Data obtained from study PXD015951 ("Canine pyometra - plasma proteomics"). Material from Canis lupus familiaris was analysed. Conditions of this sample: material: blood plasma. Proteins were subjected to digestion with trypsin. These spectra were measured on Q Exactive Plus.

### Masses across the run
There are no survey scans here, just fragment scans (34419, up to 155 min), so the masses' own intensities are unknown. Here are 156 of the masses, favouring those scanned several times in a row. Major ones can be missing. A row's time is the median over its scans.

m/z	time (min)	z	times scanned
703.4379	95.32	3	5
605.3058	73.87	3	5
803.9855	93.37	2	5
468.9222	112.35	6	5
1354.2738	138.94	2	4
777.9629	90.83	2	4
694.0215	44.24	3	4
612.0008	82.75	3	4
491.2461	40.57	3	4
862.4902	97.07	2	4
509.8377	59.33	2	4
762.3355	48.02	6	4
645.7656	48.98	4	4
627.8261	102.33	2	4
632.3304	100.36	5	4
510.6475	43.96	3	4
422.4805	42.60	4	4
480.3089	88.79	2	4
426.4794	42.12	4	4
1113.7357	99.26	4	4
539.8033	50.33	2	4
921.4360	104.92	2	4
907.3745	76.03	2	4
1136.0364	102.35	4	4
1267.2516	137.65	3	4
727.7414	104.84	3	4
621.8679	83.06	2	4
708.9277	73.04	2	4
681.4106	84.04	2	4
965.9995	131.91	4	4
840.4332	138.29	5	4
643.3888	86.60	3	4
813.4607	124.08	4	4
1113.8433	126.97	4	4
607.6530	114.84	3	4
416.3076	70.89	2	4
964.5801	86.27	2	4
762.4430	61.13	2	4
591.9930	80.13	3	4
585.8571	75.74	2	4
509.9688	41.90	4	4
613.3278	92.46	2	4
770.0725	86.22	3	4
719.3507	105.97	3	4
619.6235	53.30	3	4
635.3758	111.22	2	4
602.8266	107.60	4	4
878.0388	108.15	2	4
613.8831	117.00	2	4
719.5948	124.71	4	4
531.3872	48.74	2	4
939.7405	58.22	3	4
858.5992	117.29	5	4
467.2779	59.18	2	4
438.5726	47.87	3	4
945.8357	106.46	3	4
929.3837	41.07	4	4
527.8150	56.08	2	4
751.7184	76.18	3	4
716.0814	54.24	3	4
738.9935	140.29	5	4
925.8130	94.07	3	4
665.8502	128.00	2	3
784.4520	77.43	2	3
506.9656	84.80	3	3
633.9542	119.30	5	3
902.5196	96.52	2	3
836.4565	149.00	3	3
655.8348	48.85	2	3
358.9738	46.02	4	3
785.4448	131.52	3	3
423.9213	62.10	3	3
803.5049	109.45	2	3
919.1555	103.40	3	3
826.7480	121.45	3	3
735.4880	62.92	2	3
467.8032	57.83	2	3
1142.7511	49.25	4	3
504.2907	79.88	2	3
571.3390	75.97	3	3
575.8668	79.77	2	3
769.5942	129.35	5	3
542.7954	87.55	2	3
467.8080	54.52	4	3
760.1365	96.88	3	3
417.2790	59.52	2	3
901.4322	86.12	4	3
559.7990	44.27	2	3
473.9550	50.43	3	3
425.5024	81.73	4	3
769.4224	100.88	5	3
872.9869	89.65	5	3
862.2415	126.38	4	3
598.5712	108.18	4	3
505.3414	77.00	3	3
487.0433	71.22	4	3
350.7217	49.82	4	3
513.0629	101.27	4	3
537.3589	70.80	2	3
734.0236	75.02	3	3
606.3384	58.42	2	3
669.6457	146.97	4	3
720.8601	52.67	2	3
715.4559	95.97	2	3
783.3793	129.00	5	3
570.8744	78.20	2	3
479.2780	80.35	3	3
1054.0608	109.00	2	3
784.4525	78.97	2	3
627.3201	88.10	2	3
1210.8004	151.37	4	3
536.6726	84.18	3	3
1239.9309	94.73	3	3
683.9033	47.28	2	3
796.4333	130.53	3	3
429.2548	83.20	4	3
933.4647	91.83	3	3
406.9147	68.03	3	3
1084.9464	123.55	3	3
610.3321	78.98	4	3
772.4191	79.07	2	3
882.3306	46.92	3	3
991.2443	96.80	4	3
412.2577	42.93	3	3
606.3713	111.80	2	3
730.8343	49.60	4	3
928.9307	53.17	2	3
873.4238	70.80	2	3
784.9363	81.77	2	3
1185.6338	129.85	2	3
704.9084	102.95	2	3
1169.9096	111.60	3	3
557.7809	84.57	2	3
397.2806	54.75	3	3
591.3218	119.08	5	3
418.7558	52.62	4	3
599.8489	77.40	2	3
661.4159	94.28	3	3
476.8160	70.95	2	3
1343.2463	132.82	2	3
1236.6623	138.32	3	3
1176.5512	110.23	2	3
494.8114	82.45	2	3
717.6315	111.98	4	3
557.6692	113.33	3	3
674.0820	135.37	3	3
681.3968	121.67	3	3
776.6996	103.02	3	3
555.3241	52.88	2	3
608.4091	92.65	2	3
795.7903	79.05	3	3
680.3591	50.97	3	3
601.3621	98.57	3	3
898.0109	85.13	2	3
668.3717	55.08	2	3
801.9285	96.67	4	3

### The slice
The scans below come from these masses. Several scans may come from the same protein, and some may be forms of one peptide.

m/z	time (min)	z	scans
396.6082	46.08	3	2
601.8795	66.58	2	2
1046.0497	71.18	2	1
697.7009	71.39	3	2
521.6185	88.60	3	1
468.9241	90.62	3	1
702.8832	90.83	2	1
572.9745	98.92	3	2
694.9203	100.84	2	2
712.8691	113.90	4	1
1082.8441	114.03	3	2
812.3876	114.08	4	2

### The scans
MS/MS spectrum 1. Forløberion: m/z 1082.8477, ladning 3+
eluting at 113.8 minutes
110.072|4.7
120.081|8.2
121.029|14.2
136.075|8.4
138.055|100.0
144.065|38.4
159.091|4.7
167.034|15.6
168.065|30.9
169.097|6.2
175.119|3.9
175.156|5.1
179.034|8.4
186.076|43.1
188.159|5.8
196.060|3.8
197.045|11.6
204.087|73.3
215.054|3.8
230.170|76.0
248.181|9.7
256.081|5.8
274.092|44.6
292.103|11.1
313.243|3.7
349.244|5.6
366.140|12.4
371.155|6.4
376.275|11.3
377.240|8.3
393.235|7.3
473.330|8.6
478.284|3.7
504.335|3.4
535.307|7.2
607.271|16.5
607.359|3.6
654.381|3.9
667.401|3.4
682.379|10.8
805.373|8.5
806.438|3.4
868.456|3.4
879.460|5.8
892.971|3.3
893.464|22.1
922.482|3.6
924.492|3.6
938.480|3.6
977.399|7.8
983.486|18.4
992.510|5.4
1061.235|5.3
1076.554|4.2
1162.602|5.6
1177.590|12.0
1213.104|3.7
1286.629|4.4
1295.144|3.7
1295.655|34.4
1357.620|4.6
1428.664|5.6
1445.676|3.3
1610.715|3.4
Fragment assignments: 120.081 [immonium F], 138.055 [ox HexNAc fragment], 144.065 [ox HexNAc fragment], 159.091 [immonium W], 168.065 [ox HexNAc-2H2O], 169.097 [PA internal], 186.076 [ox HexNAc-H2O], 204.087 [ox HexNAc], 230.170 [intact tag], 274.092 [ox NeuAc-H2O], 292.103 [ox NeuAc], 349.244 [a1], 366.140 [ox HexHexNAc], 371.155 [PASD internal], 377.240 [b1], 478.284 [b2], 535.307 [b3], 607.271 [y6], 654.381 [a4], 682.379 [b4], 805.373 [y8], 868.456 [b5], 893.464 [b12²⁺], 983.486 [b6], 992.510 [b14²⁺], 1076.554 [b16²⁺], 1177.590 [b18²⁺], 1213.104 [b19²⁺], 1295.655 [Y0²⁺], 1357.620 [b10], 1428.664 [b11]
Putative IDs: {"(tmt)-FTGFWDSASEAK(tmt)PTPASDAF plus O-linked sugar of composition HexNAc1Hex1NeuAc1 (+656.228 Da), site not determined": "very likely, 90%"}

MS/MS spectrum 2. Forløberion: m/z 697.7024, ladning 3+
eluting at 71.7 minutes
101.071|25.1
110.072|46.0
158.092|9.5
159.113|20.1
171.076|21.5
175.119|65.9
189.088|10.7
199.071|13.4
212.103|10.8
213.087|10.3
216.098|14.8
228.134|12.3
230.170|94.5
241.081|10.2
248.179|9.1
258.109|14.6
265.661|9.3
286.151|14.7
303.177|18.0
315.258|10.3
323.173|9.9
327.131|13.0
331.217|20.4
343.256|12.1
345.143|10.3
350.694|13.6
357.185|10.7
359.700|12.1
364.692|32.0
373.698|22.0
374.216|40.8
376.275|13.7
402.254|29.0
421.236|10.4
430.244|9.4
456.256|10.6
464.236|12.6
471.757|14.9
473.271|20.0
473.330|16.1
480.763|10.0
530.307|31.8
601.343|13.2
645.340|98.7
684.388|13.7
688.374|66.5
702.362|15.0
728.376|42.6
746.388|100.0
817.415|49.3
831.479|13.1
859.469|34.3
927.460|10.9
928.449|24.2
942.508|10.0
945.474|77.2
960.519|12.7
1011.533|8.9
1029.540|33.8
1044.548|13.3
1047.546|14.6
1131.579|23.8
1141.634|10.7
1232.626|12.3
Fragment assignments: 101.071 [immonium Q], 158.092 [y1-NH3], 171.076 [TS-H2O internal], 175.119 [y1], 189.088 [TS internal], 216.098 [SQ internal], 228.134 [VQ internal], 230.170 [intact tag], 258.109 [QE internal], 286.151 [y2-NH3], 303.177 [y2], 327.131 [QDT-H2O internal], 331.217 [b1], 345.143 [QDT internal], 357.185 [y3-NH3], 374.216 [y3], 402.254 [b2], 456.256 [y4-NH3], 464.236 [y8-H2O²⁺], 601.343 [y5], 645.340 [b4], 688.374 [y6], 728.376 [b5-H2O], 746.388 [b5], 817.415 [y7], 831.479 [a6], 859.469 [b6], 927.460 [y8-H2O], 928.449 [y8-NH3], 942.508 [b7-H2O], 945.474 [y8], 960.519 [b7], 1029.540 [b8-H2O], 1044.548 [y9], 1047.546 [b8], 1131.579 [y10], 1232.626 [y11]
Putative IDs: {"(tmt)-TAQDTLTSVQESQVAQR": "near certain, 99%"}

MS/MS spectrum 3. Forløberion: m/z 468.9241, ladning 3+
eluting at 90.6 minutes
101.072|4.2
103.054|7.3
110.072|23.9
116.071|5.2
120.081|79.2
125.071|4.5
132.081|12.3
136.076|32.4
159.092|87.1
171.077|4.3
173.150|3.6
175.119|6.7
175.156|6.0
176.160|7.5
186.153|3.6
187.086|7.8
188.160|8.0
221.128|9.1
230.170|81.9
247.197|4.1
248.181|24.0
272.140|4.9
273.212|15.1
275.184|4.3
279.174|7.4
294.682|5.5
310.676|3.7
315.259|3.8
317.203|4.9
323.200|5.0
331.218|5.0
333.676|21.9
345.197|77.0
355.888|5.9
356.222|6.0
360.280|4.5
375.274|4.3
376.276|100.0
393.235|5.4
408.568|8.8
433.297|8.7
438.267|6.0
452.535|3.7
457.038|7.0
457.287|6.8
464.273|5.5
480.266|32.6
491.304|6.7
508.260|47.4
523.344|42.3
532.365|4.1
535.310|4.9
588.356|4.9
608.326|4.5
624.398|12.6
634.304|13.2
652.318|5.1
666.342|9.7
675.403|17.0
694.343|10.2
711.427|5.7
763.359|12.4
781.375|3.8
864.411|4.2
Fragment assignments: 120.081 [immonium F], 136.076 [immonium Y], 159.092 [immonium W], 230.170 [intact tag], 317.203 [a1], 345.197 [b1], 356.222 [y4²⁺], 376.276 [y1], 480.266 [a2], 508.260 [b2], 523.344 [y2], 624.398 [y3], 666.342 [a3], 694.343 [b3], 711.427 [y4], 763.359 [b4-H2O], 781.375 [b4], 864.411 [b5-H2O]
Putative IDs: {"(tmt)-DYWSTFK(tmt)": "near certain, 99%"}

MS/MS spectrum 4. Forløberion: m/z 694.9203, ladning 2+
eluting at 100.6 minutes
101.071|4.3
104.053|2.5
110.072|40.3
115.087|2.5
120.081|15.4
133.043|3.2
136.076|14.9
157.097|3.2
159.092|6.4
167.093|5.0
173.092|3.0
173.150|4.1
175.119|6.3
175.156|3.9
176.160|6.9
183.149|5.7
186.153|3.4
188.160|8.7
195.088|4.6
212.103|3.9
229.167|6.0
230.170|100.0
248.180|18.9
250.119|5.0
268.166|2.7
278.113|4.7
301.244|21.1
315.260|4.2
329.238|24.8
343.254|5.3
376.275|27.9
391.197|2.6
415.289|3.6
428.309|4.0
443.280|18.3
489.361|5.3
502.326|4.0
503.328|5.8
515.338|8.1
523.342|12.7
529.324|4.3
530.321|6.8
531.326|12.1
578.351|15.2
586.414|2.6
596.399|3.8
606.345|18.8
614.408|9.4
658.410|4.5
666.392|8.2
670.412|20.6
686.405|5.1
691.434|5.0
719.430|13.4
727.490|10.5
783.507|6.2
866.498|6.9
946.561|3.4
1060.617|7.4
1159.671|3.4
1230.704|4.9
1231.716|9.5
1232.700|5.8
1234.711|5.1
Fragment assignments: 104.053 [immonium M], 230.170 [intact tag], 301.244 [a1], 329.238 [b1], 376.275 [y1], 415.289 [a2], 443.280 [b2], 670.412 [b4], 686.405 [parent-NH3²⁺], 719.430 [y4], 946.561 [y6], 1060.617 [y7]
Putative IDs: {"(tmt)-VNINVPM(ox)K(tmt)": "long shot, 25%", "none of these": "likely, 75%"}

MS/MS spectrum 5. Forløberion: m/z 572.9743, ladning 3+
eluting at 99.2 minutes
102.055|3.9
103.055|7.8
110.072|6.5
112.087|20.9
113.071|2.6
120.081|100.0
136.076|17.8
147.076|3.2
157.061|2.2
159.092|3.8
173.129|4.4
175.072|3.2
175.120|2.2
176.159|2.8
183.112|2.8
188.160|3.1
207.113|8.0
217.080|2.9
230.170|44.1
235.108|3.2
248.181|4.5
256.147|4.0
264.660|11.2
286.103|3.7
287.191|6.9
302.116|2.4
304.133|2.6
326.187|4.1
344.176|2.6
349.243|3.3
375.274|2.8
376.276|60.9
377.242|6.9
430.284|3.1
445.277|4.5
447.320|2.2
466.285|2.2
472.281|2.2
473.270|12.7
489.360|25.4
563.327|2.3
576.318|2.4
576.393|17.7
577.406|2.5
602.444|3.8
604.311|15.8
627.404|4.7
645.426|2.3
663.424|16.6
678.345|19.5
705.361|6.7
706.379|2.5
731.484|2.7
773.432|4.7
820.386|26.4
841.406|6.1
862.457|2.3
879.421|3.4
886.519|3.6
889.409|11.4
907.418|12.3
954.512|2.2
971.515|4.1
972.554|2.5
Fragment assignments: 120.081 [immonium F], 147.076 [SS-CO internal], 157.061 [SS-H2O internal], 159.092 [immonium W], 175.072 [SS internal], 207.113 [SF-CO internal], 217.080 [TD internal], 230.170 [intact tag], 235.108 [SF internal], 287.191 [b1], 376.276 [y1], 445.277 [a2], 473.270 [b2], 489.360 [y2], 576.318 [a3], 576.393 [y3], 604.311 [b3], 663.424 [y4], 705.361 [b4], 820.386 [b5], 879.421 [a6], 889.409 [b6-H2O], 907.418 [b6]
Putative IDs: {"(tmt)-GWMTDSFSSLK(tmt)": "near certain, 99%"}

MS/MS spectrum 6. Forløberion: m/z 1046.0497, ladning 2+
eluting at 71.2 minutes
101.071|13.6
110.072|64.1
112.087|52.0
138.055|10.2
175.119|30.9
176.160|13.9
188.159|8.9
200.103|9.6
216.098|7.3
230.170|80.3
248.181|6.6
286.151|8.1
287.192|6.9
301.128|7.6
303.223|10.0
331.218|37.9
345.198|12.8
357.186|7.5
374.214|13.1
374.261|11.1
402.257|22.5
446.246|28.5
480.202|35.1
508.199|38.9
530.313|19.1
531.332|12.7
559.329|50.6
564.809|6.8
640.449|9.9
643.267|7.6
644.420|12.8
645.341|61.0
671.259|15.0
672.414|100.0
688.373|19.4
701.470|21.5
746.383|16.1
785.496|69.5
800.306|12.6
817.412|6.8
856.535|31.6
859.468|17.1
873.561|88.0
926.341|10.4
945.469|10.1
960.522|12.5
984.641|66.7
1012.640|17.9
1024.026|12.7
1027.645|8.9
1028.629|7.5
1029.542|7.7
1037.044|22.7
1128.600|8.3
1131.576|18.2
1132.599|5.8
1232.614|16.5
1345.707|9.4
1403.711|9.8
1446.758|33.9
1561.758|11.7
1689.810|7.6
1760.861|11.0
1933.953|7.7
The same neutral mass as scan 2, at another charge and at about the same time. The peaks in common include that scan's b7, y1, y3, y6, y7, y8, y10 and y11.
Fragment assignments: 101.071 [immonium Q], 112.087 [immonium R-NH3], 175.119 [y1], 230.170 [intact tag], 286.151 [y2-NH3], 303.223 [a1], 331.218 [b1], 357.186 [y3-NH3], 374.214 [y3], 374.261 [a2], 402.257 [b2], 530.313 [b3], 645.341 [b4], 688.373 [y6], 746.383 [b5], 817.412 [y7], 859.468 [b6], 945.469 [y8], 960.522 [b7], 1029.542 [b8-H2O], 1037.044 [parent-H2O²⁺], 1128.600 [b9-H2O], 1131.576 [y10], 1232.614 [y11], 1345.707 [y12], 1403.711 [b11], 1446.758 [y13], 1561.758 [y14], 1689.810 [y15], 1760.861 [y16]
Putative IDs: {"(tmt)-TAQDTLTSVQESQVAQR": "near certain, 99%"}

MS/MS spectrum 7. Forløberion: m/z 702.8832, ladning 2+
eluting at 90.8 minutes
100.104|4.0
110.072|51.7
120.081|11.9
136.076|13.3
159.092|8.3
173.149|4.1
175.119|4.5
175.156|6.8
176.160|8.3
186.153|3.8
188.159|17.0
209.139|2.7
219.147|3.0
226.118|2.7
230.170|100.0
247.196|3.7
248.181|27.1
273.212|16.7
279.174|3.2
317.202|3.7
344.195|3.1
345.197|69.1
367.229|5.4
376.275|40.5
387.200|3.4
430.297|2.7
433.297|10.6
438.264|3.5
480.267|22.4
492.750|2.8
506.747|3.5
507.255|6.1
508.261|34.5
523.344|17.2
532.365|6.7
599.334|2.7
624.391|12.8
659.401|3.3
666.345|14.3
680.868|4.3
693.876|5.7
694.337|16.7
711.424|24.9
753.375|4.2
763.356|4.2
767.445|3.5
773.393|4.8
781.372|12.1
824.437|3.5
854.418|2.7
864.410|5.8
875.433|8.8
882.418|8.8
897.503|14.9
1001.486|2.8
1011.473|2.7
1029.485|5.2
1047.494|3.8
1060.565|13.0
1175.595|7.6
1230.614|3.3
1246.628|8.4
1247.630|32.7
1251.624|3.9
Same neutral mass as scan 3, at another charge and at about the same time. The peaks in common include that scan's b1, b2, b3, b4, y1, y2, y3 and y4.
Fragment assignments: 120.081 [immonium F], 136.076 [immonium Y], 159.092 [immonium W], 230.170 [intact tag], 317.202 [a1], 345.197 [b1], 376.275 [y1], 480.267 [a2], 508.261 [b2], 523.344 [y2], 624.391 [y3], 666.345 [a3], 693.876 [parent-H2O²⁺], 694.337 [b3], 711.424 [y4], 753.375 [a4], 763.356 [b4-H2O], 781.372 [b4], 854.418 [a5], 864.410 [b5-H2O], 882.418 [b5], 897.503 [y5], 1001.486 [a6], 1011.473 [b6-H2O], 1029.485 [b6], 1060.565 [y6]
Putative IDs: {"(tmt)-DYWSTFK(tmt)": "near certain, 99%"}

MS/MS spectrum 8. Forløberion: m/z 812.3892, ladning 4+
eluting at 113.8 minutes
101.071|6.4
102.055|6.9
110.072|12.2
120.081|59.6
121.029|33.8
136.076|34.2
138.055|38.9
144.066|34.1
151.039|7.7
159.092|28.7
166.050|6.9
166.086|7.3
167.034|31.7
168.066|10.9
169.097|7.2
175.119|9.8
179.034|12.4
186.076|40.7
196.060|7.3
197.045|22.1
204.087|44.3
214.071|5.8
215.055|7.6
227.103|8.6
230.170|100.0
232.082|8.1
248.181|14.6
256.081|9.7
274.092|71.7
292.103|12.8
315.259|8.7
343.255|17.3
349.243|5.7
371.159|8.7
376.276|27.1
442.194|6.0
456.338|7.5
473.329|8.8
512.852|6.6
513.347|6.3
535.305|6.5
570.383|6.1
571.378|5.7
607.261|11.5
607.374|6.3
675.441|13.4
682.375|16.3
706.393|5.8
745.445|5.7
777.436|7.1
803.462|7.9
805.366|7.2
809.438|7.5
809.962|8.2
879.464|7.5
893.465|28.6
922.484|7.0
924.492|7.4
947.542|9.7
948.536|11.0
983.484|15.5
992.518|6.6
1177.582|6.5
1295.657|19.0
Fragment assignments: no assignments
Putative IDs: unassigned

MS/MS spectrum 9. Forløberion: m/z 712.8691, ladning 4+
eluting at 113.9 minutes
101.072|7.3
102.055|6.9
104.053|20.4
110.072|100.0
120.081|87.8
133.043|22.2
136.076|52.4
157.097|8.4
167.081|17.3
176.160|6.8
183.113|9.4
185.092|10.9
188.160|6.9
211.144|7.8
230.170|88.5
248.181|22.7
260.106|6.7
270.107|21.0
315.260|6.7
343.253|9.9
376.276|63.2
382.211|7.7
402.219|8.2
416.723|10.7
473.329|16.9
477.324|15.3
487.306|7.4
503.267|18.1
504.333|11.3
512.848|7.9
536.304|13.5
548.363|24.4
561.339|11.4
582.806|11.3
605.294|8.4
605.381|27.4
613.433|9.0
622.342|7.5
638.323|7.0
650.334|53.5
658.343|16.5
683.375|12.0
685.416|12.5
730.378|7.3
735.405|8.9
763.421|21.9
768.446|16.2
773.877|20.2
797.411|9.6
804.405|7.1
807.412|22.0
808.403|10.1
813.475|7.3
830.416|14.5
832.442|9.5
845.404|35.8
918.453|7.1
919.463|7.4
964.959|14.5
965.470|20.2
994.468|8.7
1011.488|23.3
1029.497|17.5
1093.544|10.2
Fragment assignments: 101.072 [immonium Q], 102.055 [immonium E], 104.053 [immonium M], 110.072 [immonium H], 136.076 [immonium Y], 230.170 [intact tag], 315.260 [a1], 343.253 [b1], 376.276 [y1], 477.324 [y2], 548.363 [y3], 582.806 [y8²⁺], 638.323 [y9-NH3²⁺], 685.416 [y4], 730.378 [b4], 797.411 [y12²⁺], 813.475 [y5], 845.404 [b5], 1011.488 [b7-H2O], 1029.497 [b7]
Putative IDs: {"(tmt)-LEEEDPSLLGLMQGYMQHATK(tmt)": "near certain, 99%"}

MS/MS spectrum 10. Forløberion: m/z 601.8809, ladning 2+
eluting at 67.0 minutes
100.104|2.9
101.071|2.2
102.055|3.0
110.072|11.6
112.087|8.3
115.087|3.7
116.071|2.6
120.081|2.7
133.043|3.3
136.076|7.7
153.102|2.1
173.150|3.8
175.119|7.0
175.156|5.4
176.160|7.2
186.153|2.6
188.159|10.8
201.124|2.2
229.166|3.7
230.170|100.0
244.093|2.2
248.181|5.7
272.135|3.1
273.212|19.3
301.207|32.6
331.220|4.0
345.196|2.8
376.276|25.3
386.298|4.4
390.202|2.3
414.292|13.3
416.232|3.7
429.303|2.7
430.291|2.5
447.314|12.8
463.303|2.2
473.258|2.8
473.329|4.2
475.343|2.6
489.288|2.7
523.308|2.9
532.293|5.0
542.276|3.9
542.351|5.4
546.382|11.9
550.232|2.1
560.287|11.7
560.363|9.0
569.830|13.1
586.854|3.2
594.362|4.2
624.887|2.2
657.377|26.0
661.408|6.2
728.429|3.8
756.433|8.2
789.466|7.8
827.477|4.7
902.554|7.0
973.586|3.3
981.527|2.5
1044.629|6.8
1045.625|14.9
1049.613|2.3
Fragment assignments: 101.071 [immonium Q], 230.170 [intact tag], 273.212 [a1], 301.207 [b1], 376.276 [y1], 386.298 [a2], 414.292 [b2], 429.303 [y2-H2O], 430.291 [y2-NH3], 447.314 [y2], 542.351 [b3], 546.382 [y3], 657.377 [b4], 661.408 [y4], 789.466 [y5], 827.477 [b6], 902.554 [y6]
Putative IDs: {"(tmt)-AIQDVAK(tmt)": "near certain, 99%"}

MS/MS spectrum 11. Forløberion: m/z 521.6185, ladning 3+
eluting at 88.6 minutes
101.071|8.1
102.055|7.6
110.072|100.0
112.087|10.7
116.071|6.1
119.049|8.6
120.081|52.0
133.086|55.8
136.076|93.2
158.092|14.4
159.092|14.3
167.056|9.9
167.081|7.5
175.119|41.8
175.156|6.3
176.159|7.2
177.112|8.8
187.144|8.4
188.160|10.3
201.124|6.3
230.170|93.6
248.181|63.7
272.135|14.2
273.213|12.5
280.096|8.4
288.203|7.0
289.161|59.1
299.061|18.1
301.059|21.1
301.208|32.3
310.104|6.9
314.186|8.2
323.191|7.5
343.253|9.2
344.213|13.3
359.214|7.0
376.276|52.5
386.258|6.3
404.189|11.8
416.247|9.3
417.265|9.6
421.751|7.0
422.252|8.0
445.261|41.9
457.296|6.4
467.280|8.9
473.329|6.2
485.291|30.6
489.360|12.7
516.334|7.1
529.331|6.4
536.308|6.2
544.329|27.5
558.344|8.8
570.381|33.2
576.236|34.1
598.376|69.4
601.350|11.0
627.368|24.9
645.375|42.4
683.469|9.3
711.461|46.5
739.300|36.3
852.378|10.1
Fragment assignments: 112.087 [immonium R-NH3], 136.076 [immonium Y], 158.092 [y1-NH3], 175.119 [y1], 230.170 [intact tag], 272.135 [y2-NH3], 273.213 [a1], 289.161 [y2], 301.208 [b1], 404.189 [y3], 457.296 [a3], 467.280 [b3-H2O], 485.291 [b3], 570.381 [a4], 576.236 [y5], 598.376 [b4], 683.469 [a5], 711.461 [b5], 739.300 [y6], 852.378 [y7]
Putative IDs: {"(tmt)-APSLLIYGDDNR": "near certain, 99%"}

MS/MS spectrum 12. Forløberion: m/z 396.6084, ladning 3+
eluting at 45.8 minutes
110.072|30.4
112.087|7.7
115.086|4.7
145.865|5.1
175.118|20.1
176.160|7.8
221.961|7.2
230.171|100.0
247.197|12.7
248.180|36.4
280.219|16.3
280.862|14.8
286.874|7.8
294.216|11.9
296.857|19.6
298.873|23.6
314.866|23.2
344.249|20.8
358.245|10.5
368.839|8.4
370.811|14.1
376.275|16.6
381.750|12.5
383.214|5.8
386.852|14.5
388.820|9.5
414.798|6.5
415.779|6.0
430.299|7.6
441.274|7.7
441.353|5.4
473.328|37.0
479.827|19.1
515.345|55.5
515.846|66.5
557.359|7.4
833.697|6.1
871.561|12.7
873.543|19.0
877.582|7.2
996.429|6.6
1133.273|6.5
Fragment assignments: no assignments
Putative IDs: not identified

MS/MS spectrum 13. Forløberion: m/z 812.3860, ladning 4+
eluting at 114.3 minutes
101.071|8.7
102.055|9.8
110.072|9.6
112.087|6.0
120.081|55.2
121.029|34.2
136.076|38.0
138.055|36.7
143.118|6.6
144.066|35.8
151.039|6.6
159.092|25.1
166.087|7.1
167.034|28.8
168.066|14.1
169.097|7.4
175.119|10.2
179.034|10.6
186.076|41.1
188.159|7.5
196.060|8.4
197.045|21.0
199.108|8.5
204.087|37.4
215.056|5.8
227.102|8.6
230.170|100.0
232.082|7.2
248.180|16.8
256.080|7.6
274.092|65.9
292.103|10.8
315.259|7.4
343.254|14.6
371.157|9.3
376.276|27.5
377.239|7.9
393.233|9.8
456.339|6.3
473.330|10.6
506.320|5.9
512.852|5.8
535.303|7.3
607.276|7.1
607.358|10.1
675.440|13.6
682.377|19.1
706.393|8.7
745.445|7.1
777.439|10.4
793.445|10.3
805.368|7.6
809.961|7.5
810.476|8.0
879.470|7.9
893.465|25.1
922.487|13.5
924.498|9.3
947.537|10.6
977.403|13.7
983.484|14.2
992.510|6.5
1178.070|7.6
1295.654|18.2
Fragment assignments: no assignments
Putative IDs: unknown

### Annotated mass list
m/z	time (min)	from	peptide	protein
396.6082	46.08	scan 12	unlabelled	-
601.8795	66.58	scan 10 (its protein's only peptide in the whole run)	(tmt)-AIQDVAK(tmt)	C-type lectin domain-containing protein (A0A8C0M782) (rests on one peptide)
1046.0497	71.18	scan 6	(tmt)-TAQDTLTSVQESQVAQR	APOC3
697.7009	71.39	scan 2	(tmt)-TAQDTLTSVQESQVAQR	APOC3
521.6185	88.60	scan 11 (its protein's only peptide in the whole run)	(tmt)-APSLLIYGDDNR	Ig-like domain-containing protein (A0A8C0P2F2) (rests on one peptide)
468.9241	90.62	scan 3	(tmt)-DYWSTFK(tmt)	a variant or close relative of APOC3
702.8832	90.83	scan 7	(tmt)-DYWSTFK(tmt)	a variant or close relative of APOC3
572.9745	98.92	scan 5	(tmt)-GWMTDSFSSLK(tmt)	APOC3
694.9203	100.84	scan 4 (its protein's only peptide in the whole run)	(tmt)-VNINVPM(ox)K(tmt) (only a guess)	CUL1, if the peptide is right (rests on one peptide)
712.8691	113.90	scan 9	(tmt)-LEEEDPSLLGLMQGYMQHATK(tmt)	APOC3
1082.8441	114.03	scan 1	(tmt)-FTGFWDSASEAK(tmt)PTPASDAF with O-linked sugar of composition HexNAc1Hex1NeuAc1 (+656.228 Da); the site is not settled	APOC3
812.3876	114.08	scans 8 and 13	unlabelled	-

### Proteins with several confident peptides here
- Scans 1, 2, 3, 5, 6, 7 and 9: 5 peptides of Apolipoprotein C-III (APOC3, P12279) or of its close relatives.